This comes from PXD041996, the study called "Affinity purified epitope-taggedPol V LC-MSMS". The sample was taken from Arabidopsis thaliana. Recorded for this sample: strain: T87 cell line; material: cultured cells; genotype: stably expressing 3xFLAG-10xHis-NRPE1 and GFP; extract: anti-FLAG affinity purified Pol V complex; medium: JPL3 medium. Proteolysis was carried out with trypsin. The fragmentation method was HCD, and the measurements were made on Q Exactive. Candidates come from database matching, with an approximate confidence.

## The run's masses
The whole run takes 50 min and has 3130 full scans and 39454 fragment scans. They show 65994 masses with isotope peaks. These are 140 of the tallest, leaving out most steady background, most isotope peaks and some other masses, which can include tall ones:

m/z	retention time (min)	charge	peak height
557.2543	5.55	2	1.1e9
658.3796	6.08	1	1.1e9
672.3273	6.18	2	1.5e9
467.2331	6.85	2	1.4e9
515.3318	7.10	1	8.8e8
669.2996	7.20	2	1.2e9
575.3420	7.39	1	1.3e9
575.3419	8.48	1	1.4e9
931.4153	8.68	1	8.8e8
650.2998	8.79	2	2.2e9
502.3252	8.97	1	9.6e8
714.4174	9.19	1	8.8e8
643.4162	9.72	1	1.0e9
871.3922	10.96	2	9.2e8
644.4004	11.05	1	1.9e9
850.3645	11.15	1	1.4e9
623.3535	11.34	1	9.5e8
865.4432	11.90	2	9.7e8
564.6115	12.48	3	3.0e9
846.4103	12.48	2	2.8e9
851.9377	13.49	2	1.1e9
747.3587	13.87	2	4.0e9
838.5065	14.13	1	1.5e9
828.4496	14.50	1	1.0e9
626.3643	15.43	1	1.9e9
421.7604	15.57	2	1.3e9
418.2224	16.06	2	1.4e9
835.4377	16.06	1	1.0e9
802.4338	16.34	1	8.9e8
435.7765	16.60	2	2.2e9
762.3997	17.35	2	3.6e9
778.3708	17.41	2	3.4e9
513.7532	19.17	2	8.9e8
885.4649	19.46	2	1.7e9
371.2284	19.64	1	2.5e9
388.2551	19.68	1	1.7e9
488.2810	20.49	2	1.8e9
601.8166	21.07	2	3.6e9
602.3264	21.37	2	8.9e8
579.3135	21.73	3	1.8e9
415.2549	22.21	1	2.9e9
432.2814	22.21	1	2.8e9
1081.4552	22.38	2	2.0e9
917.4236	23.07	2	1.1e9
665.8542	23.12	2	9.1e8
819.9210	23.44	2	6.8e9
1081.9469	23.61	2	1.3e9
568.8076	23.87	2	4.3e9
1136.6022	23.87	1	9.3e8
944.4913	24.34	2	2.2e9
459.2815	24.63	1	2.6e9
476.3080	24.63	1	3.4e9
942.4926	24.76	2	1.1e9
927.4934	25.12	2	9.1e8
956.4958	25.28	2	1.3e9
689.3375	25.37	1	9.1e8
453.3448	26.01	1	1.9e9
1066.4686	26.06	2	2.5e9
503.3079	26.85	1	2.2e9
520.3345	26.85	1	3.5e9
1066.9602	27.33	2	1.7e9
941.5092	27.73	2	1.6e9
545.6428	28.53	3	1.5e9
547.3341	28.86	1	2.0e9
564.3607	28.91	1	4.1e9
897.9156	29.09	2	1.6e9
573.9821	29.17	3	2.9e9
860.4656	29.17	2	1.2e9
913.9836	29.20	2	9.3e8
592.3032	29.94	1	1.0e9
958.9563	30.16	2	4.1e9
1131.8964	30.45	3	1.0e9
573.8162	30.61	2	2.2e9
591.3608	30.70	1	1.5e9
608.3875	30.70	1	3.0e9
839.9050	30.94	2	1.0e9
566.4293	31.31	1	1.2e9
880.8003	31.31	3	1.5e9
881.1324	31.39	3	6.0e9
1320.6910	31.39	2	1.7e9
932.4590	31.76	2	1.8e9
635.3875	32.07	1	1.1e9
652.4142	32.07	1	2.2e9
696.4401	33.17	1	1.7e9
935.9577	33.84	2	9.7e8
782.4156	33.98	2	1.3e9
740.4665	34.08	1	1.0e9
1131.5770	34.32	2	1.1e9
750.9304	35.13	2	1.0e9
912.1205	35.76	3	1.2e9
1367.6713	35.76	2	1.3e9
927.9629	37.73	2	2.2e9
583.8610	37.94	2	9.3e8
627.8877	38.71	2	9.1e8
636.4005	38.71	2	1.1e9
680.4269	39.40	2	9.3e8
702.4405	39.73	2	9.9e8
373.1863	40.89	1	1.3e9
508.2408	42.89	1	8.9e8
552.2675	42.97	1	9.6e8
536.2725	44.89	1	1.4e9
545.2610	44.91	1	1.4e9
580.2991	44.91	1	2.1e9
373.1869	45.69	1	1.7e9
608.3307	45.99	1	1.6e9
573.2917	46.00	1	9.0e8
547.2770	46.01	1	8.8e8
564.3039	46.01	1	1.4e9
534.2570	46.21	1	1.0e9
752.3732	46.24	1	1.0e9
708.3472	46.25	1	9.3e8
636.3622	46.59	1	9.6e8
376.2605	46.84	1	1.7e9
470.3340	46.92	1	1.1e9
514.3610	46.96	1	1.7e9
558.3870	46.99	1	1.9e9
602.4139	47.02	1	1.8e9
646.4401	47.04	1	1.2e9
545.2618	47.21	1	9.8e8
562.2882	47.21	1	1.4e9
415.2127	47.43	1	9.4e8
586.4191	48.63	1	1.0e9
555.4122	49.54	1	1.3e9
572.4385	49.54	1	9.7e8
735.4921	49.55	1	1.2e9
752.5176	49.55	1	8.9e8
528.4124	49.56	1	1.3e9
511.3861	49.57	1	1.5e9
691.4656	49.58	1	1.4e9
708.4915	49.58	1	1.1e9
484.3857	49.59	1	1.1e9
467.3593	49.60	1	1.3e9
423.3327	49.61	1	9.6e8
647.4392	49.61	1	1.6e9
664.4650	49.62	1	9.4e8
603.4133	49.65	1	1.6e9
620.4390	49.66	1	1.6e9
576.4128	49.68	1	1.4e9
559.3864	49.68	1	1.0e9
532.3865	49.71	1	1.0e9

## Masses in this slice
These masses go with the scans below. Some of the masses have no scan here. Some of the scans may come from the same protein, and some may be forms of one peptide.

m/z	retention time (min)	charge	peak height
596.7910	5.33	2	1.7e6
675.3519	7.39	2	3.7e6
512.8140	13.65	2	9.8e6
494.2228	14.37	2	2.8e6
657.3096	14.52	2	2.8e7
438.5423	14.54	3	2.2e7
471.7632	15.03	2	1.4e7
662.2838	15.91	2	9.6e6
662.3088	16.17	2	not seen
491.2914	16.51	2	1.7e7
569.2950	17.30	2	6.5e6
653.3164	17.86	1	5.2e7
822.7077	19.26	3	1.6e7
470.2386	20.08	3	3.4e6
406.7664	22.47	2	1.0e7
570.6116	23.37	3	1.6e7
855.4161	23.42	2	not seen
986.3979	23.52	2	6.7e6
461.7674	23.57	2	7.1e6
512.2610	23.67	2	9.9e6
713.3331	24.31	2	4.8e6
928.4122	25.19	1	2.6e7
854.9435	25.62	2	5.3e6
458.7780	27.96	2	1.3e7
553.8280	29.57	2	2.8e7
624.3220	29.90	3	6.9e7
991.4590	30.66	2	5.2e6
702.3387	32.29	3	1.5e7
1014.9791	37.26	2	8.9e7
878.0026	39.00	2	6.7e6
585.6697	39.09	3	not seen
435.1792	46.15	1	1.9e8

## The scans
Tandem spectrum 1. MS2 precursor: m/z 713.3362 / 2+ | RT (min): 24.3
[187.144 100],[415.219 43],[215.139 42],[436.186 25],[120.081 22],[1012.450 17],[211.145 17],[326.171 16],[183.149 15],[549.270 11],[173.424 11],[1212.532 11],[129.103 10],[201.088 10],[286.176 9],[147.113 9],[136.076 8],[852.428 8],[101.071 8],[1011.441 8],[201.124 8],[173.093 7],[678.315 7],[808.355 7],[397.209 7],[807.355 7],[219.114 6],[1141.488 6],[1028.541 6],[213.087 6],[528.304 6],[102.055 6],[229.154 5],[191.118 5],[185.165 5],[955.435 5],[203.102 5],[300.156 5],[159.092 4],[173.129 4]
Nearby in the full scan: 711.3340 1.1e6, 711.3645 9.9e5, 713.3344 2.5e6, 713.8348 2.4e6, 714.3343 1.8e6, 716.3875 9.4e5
Ion assignments:
147.113 y1 +K
436.186 y3 +C[+57.0215]E
549.270 y4 +I
678.315 y5 +E
807.355 y6 +E
1011.441 y8 +GF
215.139 b2 +TL
286.176 b3 +A
415.219 b4 +E
129.103 y1-18
397.209 b4-18
187.144 a2
173.093 internal AE-28
201.088 internal AE
102.055 imm. E
120.081 imm. F
Ranked matches:
#1 TLAEGFEEIC[+57.0215]EK, near certain

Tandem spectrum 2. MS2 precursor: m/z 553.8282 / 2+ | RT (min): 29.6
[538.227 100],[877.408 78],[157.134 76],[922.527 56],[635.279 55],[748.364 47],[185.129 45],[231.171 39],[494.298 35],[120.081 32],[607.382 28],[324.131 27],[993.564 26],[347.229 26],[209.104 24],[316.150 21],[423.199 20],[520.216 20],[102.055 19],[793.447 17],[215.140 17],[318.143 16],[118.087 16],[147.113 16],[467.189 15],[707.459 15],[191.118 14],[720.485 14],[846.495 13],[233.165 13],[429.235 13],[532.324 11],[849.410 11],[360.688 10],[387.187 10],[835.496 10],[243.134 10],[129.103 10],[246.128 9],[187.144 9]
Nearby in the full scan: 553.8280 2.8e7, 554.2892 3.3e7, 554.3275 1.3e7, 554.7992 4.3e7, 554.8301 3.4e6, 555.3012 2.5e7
Ion assignments:
147.113 y1 +K
347.229 y3 +TV
494.298 y4 +F
607.382 y5 +I
835.496 y7 +DI
922.527 y8 +S
993.564 y9 +A
185.129 b2 +LA
387.187 b4 +SD
129.103 y1-18
157.134 a2
316.150 internal SDI
429.235 internal SDII
120.081 imm. F
Ranked matches:
#1 LASDIIFTVK, near certain

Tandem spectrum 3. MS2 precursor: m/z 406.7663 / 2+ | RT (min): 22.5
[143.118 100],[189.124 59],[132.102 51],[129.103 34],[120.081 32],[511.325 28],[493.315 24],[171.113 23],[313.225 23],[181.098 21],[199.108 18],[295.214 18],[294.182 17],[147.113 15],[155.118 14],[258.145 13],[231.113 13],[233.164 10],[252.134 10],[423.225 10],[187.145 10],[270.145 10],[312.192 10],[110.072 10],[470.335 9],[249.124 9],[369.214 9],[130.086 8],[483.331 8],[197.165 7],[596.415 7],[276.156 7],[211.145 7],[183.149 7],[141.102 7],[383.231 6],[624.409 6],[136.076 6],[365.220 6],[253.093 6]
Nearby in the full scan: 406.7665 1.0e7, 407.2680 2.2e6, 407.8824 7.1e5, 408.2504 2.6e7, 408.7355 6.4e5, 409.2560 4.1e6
Ion assignments:
132.102 y1 +I
189.124 y2 +G
313.225 b3 +KLA
511.325 b5 +PT
624.409 b6 +I
171.113 y2-18
295.214 b3-18
493.315 b5-18
483.331 a5
596.415 a6
252.134 internal APT-18
270.145 internal APT
294.182 internal PTI-18
312.192 internal PTI
369.214 internal PTIG
383.231 internal LAPT
Ranked matches:
#1 KLAPTIGI, near certain

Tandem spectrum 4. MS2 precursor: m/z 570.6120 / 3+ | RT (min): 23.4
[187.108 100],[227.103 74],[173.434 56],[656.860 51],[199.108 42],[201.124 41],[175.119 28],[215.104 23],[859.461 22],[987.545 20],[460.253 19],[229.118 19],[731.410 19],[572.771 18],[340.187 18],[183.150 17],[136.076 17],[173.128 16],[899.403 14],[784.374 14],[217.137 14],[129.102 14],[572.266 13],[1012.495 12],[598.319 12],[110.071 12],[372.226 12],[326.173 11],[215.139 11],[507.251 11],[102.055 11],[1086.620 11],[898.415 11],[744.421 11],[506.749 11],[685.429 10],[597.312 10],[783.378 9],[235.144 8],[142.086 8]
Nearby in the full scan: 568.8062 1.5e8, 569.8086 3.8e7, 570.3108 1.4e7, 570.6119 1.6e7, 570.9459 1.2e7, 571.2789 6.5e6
Ion assignments:
175.119 y1 +R
460.253 y4 +GID
597.312 y5 +H
783.378 y7 +GE
229.118 b2 +VE
326.173 b3 +P
201.124 a2
102.055 imm. E
110.071 imm. H
Ranked matches:
#1 VEPEIMLDGEHGIDR, very likely

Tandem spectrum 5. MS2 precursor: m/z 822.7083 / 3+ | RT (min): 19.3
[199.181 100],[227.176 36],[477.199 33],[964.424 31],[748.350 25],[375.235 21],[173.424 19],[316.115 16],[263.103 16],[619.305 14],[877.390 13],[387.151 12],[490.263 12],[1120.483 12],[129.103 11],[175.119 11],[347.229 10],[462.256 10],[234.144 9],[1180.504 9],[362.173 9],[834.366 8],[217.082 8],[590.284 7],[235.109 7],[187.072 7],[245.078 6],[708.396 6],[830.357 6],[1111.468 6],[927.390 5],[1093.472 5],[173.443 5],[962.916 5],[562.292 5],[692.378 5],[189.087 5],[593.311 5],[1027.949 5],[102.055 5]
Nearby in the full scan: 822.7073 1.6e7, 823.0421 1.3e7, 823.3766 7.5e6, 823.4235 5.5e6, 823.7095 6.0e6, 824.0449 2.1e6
Ion assignments:
175.119 y1 +R
375.235 y3 +SL
490.263 y4 +D
619.305 y5 +E
748.350 y6 +E
877.390 y7 +E
964.424 y8 +S
1093.472 y9 +E
1180.504 y10 +S
834.366 y14^2
927.390 y16^2 +AD
962.916 y17^2 +A
1120.483 y20^2 +ADE
227.176 b2 +LI
1111.468 y20-18^2
199.181 a2
187.072 internal AD
189.087 internal ES-28
217.082 internal ES
245.078 internal DE
316.115 internal ADE
387.151 internal ADEA
102.055 imm. E
Ranked matches:
#1 LIADEAADKETESESEEEDSLR, near certain

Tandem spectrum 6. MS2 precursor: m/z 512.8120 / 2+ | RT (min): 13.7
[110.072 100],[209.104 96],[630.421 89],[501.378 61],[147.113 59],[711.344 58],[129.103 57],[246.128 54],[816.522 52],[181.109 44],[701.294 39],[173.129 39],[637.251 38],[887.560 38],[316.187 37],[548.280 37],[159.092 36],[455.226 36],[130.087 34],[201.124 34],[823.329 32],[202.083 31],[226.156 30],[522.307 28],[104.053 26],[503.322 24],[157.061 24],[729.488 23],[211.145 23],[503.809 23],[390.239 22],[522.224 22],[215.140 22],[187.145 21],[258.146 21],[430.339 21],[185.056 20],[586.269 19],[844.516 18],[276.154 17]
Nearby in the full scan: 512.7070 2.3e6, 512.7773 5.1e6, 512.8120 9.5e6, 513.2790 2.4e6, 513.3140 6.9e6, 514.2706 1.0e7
Ion assignments:
147.113 y1 +K
390.239 y4 +GSV
503.322 y5 +L
816.522 y8 +TLV
887.560 y9 +A
209.104 b2 +HA
522.307 b5 +TLV
129.103 y1-18
130.087 y1-17
316.187 y3-17
181.109 a2
503.809 p-18^2
258.146 internal LGS
110.072 imm. H
Ranked matches:
#1 HATLVLGSVK, near certain

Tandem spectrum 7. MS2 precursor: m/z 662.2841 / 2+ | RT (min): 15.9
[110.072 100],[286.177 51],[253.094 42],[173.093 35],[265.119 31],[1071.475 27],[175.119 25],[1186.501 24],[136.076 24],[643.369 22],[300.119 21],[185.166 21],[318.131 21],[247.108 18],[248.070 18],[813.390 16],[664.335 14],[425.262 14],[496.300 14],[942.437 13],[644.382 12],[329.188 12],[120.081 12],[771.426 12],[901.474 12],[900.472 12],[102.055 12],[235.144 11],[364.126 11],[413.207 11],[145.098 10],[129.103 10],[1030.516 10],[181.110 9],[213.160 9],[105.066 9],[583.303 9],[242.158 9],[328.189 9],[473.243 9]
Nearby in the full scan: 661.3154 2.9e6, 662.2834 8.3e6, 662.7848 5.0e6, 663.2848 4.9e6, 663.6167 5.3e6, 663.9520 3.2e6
Ion assignments:
175.119 y1 +R
583.303 y4 +NFF
813.390 y6 +TE
942.437 y7 +E
1071.475 y8 +E
1186.501 y9 +D
253.094 b2 +HD
364.126 b3-18
102.055 imm. E
110.072 imm. H
120.081 imm. F
Ranked matches:
#1 HDEETENFFR, near certain

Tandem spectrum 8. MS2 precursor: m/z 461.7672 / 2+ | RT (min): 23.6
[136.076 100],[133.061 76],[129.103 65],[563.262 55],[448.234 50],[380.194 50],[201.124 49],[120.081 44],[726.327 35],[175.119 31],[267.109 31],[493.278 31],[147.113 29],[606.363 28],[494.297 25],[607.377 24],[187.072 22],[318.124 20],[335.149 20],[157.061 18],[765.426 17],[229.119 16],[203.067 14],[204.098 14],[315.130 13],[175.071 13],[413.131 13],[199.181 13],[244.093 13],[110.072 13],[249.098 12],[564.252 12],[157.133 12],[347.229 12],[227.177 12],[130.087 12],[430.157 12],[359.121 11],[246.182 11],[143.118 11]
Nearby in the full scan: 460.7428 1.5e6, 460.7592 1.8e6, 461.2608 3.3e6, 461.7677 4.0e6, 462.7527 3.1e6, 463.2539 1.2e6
Relative to scan 2, the neutral mass is about 184.12 Da lighter. Shared peaks include scan 2's y1, y3, y4 and y5. Moved by the same mass: that scan's b4 to 203.067 (b2 here).
Ion assignments:
147.113 y1 +K
246.182 y2 +V
347.229 y3 +T
494.297 y4 +F
607.377 y5 +I
203.067 b2 +SD
129.103 y1-18
130.087 y1-17
175.071 a2
120.081 imm. F
Ranked matches:
#1 SDIIFTVK, near certain

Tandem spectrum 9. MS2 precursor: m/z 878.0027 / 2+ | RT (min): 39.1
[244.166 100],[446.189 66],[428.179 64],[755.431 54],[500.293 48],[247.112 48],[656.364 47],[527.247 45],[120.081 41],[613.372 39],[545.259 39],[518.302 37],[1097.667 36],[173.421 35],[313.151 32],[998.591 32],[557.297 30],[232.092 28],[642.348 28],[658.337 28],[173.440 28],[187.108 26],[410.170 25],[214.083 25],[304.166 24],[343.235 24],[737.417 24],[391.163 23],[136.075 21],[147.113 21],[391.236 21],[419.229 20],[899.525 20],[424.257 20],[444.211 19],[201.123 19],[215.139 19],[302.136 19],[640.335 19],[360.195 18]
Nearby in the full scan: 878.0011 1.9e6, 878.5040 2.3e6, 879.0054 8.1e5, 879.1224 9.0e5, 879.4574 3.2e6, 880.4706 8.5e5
Ion assignments:
147.113 y1 +K
244.166 y2 +P
343.235 y3 +V
899.525 y9
998.591 y10 +V
1097.667 y11 +V
232.092 b3 +SGS
446.189 b5 +VD
545.259 b6 +V
658.337 b7 +I
214.083 b3-18
313.151 b4-18
428.179 b5-18
527.247 b6-18
640.335 b7-18
187.108 internal SV
302.136 internal SVD
Ranked matches:
#1 SGSVDVIVVDSVAALVPK, near certain

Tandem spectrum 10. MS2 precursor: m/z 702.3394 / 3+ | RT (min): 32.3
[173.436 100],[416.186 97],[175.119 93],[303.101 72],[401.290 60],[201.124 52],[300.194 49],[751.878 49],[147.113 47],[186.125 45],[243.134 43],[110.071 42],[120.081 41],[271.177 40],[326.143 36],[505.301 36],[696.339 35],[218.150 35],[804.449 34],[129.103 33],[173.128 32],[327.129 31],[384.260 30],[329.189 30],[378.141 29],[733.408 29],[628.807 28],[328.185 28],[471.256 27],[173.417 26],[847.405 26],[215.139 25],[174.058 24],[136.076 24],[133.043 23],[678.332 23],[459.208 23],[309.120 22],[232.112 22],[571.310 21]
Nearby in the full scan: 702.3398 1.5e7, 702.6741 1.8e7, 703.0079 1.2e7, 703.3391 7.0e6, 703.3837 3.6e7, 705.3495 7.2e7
Ion assignments:
147.113 y1 +K
218.150 y2 +A
505.301 y5 +SSL
733.408 y7 +LD
804.449 y8 +A
471.256 y9^2 +H
628.807 y12^2 +DAE
751.878 y14^2 +FV
129.103 y1-18
201.124 y2-17
326.143 b4-18
327.129 b4-17
696.339 p-18^3
110.071 imm. H
120.081 imm. F
133.043 imm. C(cam)
Ranked matches:
#1 QGGTC[+57.0215]VFVDAEHALDSSLAK, very likely

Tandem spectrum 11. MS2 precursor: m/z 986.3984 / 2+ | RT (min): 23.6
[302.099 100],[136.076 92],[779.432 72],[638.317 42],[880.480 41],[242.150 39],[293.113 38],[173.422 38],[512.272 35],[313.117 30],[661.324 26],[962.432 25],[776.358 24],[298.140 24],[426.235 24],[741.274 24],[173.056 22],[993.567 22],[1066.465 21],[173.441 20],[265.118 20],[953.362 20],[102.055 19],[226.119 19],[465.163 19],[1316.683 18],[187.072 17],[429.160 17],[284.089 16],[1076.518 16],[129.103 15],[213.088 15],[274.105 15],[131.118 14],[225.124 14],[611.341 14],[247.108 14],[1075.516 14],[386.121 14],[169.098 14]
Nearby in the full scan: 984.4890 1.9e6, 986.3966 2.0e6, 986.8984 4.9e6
Ion assignments:
313.117 y2 +YM
741.274 y6
953.362 y8 +PD
173.056 b2 +DG
302.099 b3 +E
465.163 b4 +Y
284.089 b3-18
274.105 a3
298.140 internal EPA
426.235 internal PAEK
429.160 internal DPDT
638.317 internal PAEKPD
102.055 imm. E
136.076 imm. Y
Ranked matches:
#1 DGEYEPAEKPDPDTDYM, likely

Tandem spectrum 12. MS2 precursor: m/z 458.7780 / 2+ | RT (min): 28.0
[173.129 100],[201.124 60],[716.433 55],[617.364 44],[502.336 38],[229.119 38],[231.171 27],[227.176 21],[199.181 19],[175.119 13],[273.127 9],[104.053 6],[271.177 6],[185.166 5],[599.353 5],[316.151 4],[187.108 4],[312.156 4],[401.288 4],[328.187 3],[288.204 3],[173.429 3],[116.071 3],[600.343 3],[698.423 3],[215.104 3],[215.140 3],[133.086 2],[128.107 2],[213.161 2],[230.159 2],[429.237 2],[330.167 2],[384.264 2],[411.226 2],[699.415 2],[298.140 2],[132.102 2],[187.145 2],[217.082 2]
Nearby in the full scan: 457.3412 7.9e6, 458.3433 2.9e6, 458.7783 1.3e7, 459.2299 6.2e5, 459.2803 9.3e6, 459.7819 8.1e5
Ion assignments:
175.119 y1 +R
288.204 y2 +I
401.288 y3 +L
502.336 y4 +T
617.364 y5 +D
716.433 y6 +V
201.124 b2 +SL
271.177 y2-17
384.264 y3-17
599.353 y5-18
600.343 y5-17
698.423 y6-18
173.129 a2
185.166 internal LV-28
187.108 internal VD-28
187.145 internal TL-28
199.181 internal LI-28
213.161 internal LV
215.104 internal VD
215.140 internal TL
217.082 internal DT
227.176 internal LI
298.140 internal VDT-18
312.156 internal DTL-18
316.151 internal VDT
328.187 internal LVD
330.167 internal DTL
429.237 internal LVDT
Ranked matches:
#1 SLVDTLIR, near certain

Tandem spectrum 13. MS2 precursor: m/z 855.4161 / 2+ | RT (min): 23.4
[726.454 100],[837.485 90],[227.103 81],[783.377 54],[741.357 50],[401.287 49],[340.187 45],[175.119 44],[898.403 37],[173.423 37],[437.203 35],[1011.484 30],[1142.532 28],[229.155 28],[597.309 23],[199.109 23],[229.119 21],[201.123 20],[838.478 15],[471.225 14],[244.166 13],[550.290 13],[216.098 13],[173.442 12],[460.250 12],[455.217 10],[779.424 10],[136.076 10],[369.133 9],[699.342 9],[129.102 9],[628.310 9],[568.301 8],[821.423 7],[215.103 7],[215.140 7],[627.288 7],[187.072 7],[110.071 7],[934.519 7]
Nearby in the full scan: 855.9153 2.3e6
The same neutral mass as scan 4, at another charge and at about the same time. Shared peaks include scan 4's b2, y1, y4, y5 and y7.
Ion assignments:
175.119 y1 +R
460.250 y4 +GID
597.309 y5 +H
783.377 y7 +GE
898.403 y8 +D
1011.484 y9 +L
1142.532 y10 +M
628.310 y11^2 +I
741.357 y13^2 +PE
229.119 b2 +VE
455.217 b4 +PE
568.301 b5 +I
699.342 b6 +M
437.203 b4-18
550.290 b5-18
201.123 a2
187.072 internal GE
199.109 internal EP-28
227.103 internal EP
340.187 internal PEI
471.225 internal PEIM
110.071 imm. H
Ranked matches:
#1 VEPEIMLDGEHGIDR, near certain

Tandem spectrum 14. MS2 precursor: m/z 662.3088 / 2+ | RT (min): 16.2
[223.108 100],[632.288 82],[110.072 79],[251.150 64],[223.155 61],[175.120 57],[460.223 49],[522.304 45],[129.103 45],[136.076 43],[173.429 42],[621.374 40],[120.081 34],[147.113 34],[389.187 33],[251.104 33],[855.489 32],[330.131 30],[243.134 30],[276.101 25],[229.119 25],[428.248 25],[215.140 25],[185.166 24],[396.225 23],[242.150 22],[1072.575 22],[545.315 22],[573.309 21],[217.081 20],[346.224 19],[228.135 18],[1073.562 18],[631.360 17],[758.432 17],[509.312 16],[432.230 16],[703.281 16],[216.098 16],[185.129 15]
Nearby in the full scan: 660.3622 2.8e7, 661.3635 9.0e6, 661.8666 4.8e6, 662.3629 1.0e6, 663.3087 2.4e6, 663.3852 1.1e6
Ion assignments:
147.113 y1 +K
632.288 y6
251.104 b2 +SY
129.103 y1-18
223.108 a2
136.076 imm. Y
Ranked matches:
#1 SYVDNLPSGDEK, toss-up

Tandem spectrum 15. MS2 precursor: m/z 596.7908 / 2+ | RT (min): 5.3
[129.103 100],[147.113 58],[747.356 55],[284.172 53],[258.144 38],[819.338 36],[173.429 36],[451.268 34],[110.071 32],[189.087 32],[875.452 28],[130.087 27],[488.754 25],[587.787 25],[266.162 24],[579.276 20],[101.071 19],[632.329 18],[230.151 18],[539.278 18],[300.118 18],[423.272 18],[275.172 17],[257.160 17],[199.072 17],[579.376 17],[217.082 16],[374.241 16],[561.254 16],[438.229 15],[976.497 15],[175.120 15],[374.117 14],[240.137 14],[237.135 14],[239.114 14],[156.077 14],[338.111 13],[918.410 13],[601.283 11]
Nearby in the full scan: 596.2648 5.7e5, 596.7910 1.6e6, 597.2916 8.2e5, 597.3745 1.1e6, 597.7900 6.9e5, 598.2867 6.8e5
Ion assignments:
147.113 y1 +K
275.172 y2 +Q
374.241 y3 +V
632.329 y5 +EE
747.356 y6 +D
875.452 y7 +K
438.229 y7^2
976.497 y8 +T
488.754 y8^2
539.278 y9^2 +T
217.082 b2 +DT
561.254 b5 +TKD
819.338 b7 +EE
918.410 b8 +V
129.103 y1-18
130.087 y1-17
257.160 y2-18
258.144 y2-17
199.072 b2-18
300.118 b3-18
189.087 a2
587.787 p-18^2
230.151 internal TK
101.071 imm. Q
Ranked matches:
#1 DTTKDEEVQK, near certain

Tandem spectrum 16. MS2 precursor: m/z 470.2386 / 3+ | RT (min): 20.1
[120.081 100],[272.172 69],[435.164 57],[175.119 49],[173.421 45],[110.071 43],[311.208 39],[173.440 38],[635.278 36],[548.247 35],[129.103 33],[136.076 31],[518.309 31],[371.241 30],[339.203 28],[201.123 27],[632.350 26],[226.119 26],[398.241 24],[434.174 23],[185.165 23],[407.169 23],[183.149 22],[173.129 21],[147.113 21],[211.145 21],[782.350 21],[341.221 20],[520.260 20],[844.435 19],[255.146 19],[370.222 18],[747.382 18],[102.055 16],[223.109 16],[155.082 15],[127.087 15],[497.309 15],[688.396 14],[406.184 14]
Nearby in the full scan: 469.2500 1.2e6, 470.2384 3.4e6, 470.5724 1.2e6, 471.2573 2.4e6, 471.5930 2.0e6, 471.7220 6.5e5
Ion assignments:
175.119 y1 +R
272.172 y2 +P
371.241 y3 +V
518.309 y4 +F
632.350 y5 +N
747.382 y6 +D
844.435 y7 +P
255.146 y2-17
434.174 b4-18
435.164 b4-17
548.247 b5-17
183.149 internal IP-28
211.145 internal IP
110.071 imm. H
120.081 imm. F
Ranked matches:
#1 QDAHIPDNFVPR, near certain

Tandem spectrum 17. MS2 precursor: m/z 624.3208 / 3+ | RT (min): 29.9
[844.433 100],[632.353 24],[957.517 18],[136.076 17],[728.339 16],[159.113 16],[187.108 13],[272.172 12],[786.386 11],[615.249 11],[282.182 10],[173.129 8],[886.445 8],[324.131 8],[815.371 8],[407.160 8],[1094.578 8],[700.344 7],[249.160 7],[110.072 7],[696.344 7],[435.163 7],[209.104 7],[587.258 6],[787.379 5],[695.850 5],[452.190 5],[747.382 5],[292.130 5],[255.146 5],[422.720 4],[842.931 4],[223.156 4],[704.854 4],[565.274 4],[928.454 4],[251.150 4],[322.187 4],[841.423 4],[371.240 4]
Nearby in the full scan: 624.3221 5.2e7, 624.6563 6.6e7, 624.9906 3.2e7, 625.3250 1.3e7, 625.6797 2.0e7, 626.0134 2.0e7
Relative to scan 16, the neutral mass is about 462.25 Da heavier. Recurring here: that scan's y2, y3, y5, y6 and y7.
Ion assignments:
272.172 y2 +PR
371.240 y3 +V
632.353 y5 +NF
747.382 y6 +D
844.433 y7 +P
422.720 y7^2
957.517 y8 +I
1094.578 y9 +H
704.854 y12^2 +QDA
786.386 y13^2 +Y
842.931 y14^2 +L
886.445 y15^2 +S
187.108 b2 +VS
255.146 y2-17
695.850 y12-18^2
696.344 y12-17^2
282.182 b3-18
159.113 a2
209.104 internal AH
223.156 internal HI-28
251.150 internal HI
292.130 internal YQ
322.187 internal AHI
324.131 internal DAH
407.160 internal YQD
452.190 internal QDAH
110.072 imm. H
136.076 imm. Y
Ranked matches:
#1 VSLYQDAHIPDNFVPR, near certain

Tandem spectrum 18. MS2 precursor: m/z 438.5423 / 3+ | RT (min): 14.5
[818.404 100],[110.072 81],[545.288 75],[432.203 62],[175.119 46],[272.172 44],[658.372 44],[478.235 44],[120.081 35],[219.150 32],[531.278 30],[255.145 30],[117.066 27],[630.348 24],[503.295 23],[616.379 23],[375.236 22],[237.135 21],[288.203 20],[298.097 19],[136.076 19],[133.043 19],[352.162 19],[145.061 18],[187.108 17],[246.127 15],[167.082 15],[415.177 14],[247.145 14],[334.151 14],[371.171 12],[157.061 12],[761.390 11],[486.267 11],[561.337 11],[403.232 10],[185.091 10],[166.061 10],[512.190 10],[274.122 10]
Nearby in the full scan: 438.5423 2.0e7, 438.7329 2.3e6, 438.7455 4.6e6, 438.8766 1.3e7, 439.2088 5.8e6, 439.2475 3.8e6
Ion assignments:
175.119 y1 +R
272.172 y2 +P
432.203 y3 +C[+57.0215]
545.288 y4 +L
658.372 y5 +I
818.404 y6 +C[+57.0215]
478.235 y7^2 +H
145.061 b2 +GS
255.145 y2-17
415.177 y3-17
117.066 a2
237.135 internal VH
246.127 internal C[+57.0215]I-28
274.122 internal C[+57.0215]I
298.097 internal HC[+57.0215]
352.162 internal DVH
512.190 internal DVHC[+57.0215]
110.072 imm. H
133.043 imm. C(cam)
Ranked matches:
#1 GSDVHC[+57.0215]ILC[+57.0215]PR, near certain

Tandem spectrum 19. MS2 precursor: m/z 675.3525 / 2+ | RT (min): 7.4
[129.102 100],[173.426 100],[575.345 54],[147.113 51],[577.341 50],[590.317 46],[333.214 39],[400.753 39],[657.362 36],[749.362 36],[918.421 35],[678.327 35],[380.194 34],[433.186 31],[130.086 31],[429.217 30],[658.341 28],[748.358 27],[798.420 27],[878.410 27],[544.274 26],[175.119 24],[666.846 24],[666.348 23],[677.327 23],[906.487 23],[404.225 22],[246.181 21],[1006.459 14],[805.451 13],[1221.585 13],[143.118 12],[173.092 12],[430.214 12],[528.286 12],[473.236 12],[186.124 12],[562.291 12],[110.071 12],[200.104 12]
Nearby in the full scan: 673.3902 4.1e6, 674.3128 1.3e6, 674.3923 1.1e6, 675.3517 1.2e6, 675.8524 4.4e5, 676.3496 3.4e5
Ion assignments:
147.113 y1 +K
246.181 y2 +V
333.214 y3 +S
805.451 y8
906.487 y9 +T
1221.585 y12 +GEE
186.124 b2 +KG
918.421 b9
129.102 y1-18
130.086 y1-17
666.348 p-18^2
666.846 p-17^2
Ranked matches:
#1 KGEETTGSQVSVK, near certain

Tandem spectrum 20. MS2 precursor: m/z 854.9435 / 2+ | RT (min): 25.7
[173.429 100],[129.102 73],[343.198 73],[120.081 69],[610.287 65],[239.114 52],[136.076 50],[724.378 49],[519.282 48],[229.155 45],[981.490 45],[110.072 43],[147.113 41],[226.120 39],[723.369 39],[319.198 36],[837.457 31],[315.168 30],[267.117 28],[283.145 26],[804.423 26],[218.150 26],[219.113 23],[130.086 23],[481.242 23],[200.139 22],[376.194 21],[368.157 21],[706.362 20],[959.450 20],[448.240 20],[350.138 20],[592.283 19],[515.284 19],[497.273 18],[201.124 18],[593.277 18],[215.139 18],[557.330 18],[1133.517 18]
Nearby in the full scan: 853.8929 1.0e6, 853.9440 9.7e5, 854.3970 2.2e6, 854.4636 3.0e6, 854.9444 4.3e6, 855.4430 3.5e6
Ion assignments:
147.113 y1 +K
218.150 y2 +A
319.198 y3 +T
448.240 y4 +E
519.282 y5 +A
981.490 y9
200.139 b2 +KA
315.168 b3 +D
515.284 b5 +SI
129.102 y1-18
130.086 y1-17
201.124 y2-17
497.273 b5-18
120.081 imm. F
Ranked matches:
#1 KADSINVSEFVAETAK, near certain

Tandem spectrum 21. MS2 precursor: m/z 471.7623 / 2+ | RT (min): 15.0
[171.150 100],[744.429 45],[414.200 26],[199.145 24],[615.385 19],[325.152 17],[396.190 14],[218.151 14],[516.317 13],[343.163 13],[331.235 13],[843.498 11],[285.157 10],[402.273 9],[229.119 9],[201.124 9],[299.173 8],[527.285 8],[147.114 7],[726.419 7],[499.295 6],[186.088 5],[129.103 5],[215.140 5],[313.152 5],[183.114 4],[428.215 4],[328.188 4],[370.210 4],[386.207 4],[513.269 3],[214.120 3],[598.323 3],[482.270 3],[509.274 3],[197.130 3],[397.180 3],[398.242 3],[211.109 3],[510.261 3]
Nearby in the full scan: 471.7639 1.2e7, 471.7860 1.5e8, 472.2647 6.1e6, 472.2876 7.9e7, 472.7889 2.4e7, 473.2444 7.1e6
Ion assignments:
147.114 y1 +K
129.103 y1-18
398.242 y7-18^2
215.140 a2
Ranked matches:
#1 EIPVEEVK, toss-up

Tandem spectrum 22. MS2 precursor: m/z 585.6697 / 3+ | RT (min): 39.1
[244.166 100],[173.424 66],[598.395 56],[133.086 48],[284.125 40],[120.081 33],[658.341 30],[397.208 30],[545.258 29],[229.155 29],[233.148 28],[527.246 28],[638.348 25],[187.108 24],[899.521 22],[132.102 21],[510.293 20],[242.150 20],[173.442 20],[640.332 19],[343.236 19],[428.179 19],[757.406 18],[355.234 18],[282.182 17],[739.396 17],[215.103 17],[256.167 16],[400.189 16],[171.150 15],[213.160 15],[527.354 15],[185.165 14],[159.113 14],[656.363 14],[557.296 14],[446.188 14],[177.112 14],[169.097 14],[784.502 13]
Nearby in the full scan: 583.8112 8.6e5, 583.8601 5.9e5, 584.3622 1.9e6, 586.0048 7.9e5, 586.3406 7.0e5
Same neutral mass as scan 9, in a different charge state and at about the same time. The peaks in common include scan 9's b5, b6, b7, y2, y3 and y9.
Ion assignments:
244.166 y2 +PK
343.236 y3 +V
527.354 y5 +AL
598.395 y6 +A
784.502 y8 +SV
899.521 y9 +D
446.188 b5
545.258 b6 +V
658.341 b7 +I
757.406 b8 +V
428.179 b5-18
527.246 b6-18
640.332 b7-18
739.396 b8-18
242.150 internal VAA
256.167 internal AAL
355.234 internal VAAL
Ranked matches:
#1 SGSVDVIVVDSVAALVPK, near certain

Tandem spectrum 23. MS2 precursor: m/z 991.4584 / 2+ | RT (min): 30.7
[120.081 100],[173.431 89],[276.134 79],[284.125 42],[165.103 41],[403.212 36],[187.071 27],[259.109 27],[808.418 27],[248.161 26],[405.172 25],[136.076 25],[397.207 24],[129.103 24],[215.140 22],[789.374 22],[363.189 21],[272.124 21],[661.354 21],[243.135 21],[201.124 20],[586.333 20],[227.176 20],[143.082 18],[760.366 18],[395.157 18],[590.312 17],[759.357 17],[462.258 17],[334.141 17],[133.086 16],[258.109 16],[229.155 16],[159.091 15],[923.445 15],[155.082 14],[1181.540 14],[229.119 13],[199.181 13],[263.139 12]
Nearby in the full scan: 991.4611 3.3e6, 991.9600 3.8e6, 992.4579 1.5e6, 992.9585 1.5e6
Ion assignments:
248.161 y2 +TK
363.189 y3 +D
462.258 y4 +V
590.312 y5 +Q
661.354 y6 +A
808.418 y7 +F
923.445 y8 +D
1181.540 y10 +EE
789.374 y14^2
276.134 b2 +FQ
405.172 b3 +E
129.103 y1-18
259.109 b2-17
284.125 internal EPG
334.141 internal DFA
397.207 internal PGEI
120.081 imm. F
Ranked matches:
#1 FQEPGEIEEDFAQVDTK, near certain

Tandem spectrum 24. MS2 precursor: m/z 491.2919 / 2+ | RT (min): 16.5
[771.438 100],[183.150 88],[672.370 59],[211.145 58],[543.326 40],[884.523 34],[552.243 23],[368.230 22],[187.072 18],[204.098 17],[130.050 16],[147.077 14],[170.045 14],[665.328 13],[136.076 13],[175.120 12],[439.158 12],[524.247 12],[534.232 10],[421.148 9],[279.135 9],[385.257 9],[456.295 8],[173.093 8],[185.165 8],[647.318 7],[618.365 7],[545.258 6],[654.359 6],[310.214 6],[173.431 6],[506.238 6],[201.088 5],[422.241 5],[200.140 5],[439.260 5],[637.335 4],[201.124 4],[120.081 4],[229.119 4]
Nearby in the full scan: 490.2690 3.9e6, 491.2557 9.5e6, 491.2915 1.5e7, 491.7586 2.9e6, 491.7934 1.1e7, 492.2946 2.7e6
Ion assignments:
175.120 y1 +R
385.257 y3 +PI
456.295 y4 +A
543.326 y5 +S
672.370 y6 +E
771.438 y7 +V
884.523 y8 +L
211.145 b2 +PL
310.214 b3 +V
439.260 b4 +E
368.230 y3-17
654.359 y6-18
183.150 a2
201.124 internal VE-28
229.119 internal VE
Ranked matches:
#1 PLVESAPIR, near certain

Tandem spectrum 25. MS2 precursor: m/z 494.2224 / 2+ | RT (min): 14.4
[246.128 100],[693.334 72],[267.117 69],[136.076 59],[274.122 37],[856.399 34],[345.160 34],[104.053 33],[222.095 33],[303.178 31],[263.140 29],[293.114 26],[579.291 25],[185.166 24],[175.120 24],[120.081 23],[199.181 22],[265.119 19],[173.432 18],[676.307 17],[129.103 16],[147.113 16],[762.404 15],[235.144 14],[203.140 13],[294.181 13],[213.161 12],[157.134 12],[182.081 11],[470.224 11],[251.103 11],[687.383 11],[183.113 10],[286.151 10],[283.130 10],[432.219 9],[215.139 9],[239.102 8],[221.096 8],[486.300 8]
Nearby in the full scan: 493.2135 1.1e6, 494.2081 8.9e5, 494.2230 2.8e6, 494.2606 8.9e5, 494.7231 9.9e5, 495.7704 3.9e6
Ion assignments:
175.120 y1 +R
303.178 y2 +Q
432.219 y3 +E
579.291 y4 +F
693.334 y5 +N
856.399 y6 +Y
286.151 y2-17
676.307 y5-17
267.117 a2
104.053 imm. M
120.081 imm. F
136.076 imm. Y
Ranked matches:
#1 MYNFEQR, near certain

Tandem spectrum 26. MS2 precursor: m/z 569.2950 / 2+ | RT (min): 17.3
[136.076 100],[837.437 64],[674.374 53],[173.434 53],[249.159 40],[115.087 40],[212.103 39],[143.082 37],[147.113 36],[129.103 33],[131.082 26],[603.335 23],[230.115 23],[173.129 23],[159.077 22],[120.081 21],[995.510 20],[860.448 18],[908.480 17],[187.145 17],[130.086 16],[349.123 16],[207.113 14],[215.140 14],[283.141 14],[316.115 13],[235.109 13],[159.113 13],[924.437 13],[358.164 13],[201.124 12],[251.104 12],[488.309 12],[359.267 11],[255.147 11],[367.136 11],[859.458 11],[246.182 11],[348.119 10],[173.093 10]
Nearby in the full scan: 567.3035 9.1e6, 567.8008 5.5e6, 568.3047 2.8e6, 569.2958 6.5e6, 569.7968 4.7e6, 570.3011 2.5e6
Ion assignments:
147.113 y1 +K
246.182 y2 +V
359.267 y3 +L
488.309 y4 +E
603.335 y5 +D
674.374 y6 +A
837.437 y7 +Y
908.480 y8 +A
995.510 y9 +S
143.082 b2 +AA
230.115 b3 +S
129.103 y1-18
130.086 y1-17
212.103 b3-18
283.141 b4-18
115.087 a2
131.082 internal AS-28
159.077 internal AS
207.113 internal AY-28
235.109 internal AY
316.115 internal ADE
358.164 internal DEL
136.076 imm. Y
Ranked matches:
#1 AASAYADELVK, near certain

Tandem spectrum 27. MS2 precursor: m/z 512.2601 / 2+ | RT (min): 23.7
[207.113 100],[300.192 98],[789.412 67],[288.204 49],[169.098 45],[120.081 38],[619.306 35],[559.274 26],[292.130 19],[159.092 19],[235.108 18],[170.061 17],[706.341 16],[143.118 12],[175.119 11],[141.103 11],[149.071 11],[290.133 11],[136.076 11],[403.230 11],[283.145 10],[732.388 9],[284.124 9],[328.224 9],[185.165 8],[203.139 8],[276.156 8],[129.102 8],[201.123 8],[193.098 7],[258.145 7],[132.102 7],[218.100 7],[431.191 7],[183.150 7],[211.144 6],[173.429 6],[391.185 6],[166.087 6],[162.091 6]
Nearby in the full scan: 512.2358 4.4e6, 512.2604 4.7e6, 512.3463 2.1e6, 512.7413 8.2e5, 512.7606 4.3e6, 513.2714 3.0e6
Ion assignments:
175.119 y1 +R
288.204 y2 +L
403.230 y3 +D
619.306 y5 +TD
732.388 y6 +I
789.412 y7 +G
235.108 b2 +SF
292.130 b3 +G
207.113 a2
120.081 imm. F
Ranked matches:
#1 SFGITDDLR, near certain

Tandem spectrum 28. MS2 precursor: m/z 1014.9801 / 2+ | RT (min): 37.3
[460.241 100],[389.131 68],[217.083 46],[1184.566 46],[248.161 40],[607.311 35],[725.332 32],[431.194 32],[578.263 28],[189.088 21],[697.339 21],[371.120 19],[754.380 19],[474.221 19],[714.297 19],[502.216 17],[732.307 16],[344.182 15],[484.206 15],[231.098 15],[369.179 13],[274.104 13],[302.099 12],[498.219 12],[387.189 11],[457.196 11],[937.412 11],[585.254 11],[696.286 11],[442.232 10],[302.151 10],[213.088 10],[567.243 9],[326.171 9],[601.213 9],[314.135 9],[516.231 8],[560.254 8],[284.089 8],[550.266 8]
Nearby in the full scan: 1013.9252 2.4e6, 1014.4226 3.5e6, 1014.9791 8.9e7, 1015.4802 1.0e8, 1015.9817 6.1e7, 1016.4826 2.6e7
Ion assignments:
248.161 y2 +TK
460.241 y4 +PD
607.311 y5 +F
754.380 y6 +F
1184.566 y10
217.083 b2 +SE
274.104 b3 +G
389.131 b4 +D
502.216 b5 +I
732.307 b7 +TE
442.232 y4-18
371.120 b4-18
484.206 b5-18
585.254 b6-18
714.297 b7-18
189.088 a2
474.221 a5
213.088 internal PD
231.098 internal TE
284.089 internal EGD-18
302.099 internal EGD
302.151 internal PGF
314.135 internal PDT
326.171 internal ITE-18
344.182 internal ITE
387.189 internal GDIT
431.194 internal PGFE
578.263 internal PGFEF
725.332 internal PGFEFF
Ranked matches:
#1 SEGDITELPGFEFFPDTK, near certain

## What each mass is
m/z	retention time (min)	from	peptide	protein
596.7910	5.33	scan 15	DTTKDEEVQK	HXK1
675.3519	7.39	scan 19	KGEETTGSQVSVK	At2g19490
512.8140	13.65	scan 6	HATLVLGSVK	T6L1.21
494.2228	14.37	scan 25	MYNFEQR	PLDALPHA1
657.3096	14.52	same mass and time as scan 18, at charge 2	GSDVHC[+57.0215]ILC[+57.0215]PR	PLDALPHA1
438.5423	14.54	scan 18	GSDVHC[+57.0215]ILC[+57.0215]PR	PLDALPHA1
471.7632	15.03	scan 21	EIPVEEVK (uncertain)	PCAP1, if the peptide is right
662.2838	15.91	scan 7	HDEETENFFR	PLDALPHA1 (or a close relative)
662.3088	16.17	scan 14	SYVDNLPSGDEK (only a guess)	HXK1, if the peptide is right
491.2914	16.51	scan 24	PLVESAPIR	T3F20.1
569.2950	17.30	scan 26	AASAYADELVK	FBA1
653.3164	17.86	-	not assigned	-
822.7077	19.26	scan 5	LIADEAADKETESESEEEDSLR	At2g19490
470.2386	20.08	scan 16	QDAHIPDNFVPR	PLDALPHA1
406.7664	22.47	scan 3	KLAPTIGI	RPL13B (or a close relative)
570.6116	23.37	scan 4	VEPEIMLDGEHGIDR	FBA1
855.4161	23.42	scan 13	VEPEIMLDGEHGIDR	FBA1
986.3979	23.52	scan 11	DGEYEPAEKPDPDTDYM (uncertain)	PLDALPHA1, if the peptide is right
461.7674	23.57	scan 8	SDIIFTVK	PLDALPHA1
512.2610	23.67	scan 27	SFGITDDLR	T6L1.21
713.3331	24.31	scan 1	TLAEGFEEIC[+57.0215]EK	T3F20.1
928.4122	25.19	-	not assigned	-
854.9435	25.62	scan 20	KADSINVSEFVAETAK	T6L1.21
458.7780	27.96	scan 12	SLVDTLIR	At2g19490
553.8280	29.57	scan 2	LASDIIFTVK	PLDALPHA1
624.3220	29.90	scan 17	VSLYQDAHIPDNFVPR	PLDALPHA1
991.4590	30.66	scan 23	FQEPGEIEEDFAQVDTK	soluble epoxide hydrolase (A0A178V3C7)
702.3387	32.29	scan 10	QGGTC[+57.0215]VFVDAEHALDSSLAK	At2g19490
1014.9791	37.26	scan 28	SEGDITELPGFEFFPDTK	PLDALPHA1
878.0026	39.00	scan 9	SGSVDVIVVDSVAALVPK	At2g19490 (or a close relative)
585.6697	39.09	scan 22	SGSVDVIVVDSVAALVPK	At2g19490 (or a close relative)
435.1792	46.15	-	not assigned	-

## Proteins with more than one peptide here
- Scans 1 and 24: 2 peptides of T3F20.1 protein (T3F20.1, Q9LPI3). These scans cover residues 528-536 and 661-672 of its 829 residues.
- Scans 2, 7, 8, 16, 17, 18, 25 and 28: 8 peptides of Phospholipase D alpha 1 (PLDALPHA1, Q38882). These scans cover residues 87-96, 182-197, 291-311, 421-427 and 776-793 of its 810 residues. 1 of the peptides could also come from a close relative. Scan 11 may belong here too.
- Scans 4, 13 and 26: 2 peptides of Fructose-bisphosphate aldolase 1, chloroplastic (FBA1, Q9SJU4). These scans cover residues 48-58 and 225-239 of its 399 residues.
- Scans 5, 9, 10, 12, 19 and 22: 5 peptides of DNA repair protein recA homolog 3, mitochondrial (At2g19490, Q9ZUP2). These scans cover residues 139-158, 180-205, 289-301 and 382-403 of its 430 residues. 1 of the peptides could also come from a close relative.
- Scans 6, 20 and 27: 3 peptides of Uncharacterized protein T6L1.21 (T6L1.21, Q9CAA2). These scans cover residues 52-67, 127-135 and 190-199 of its 320 residues.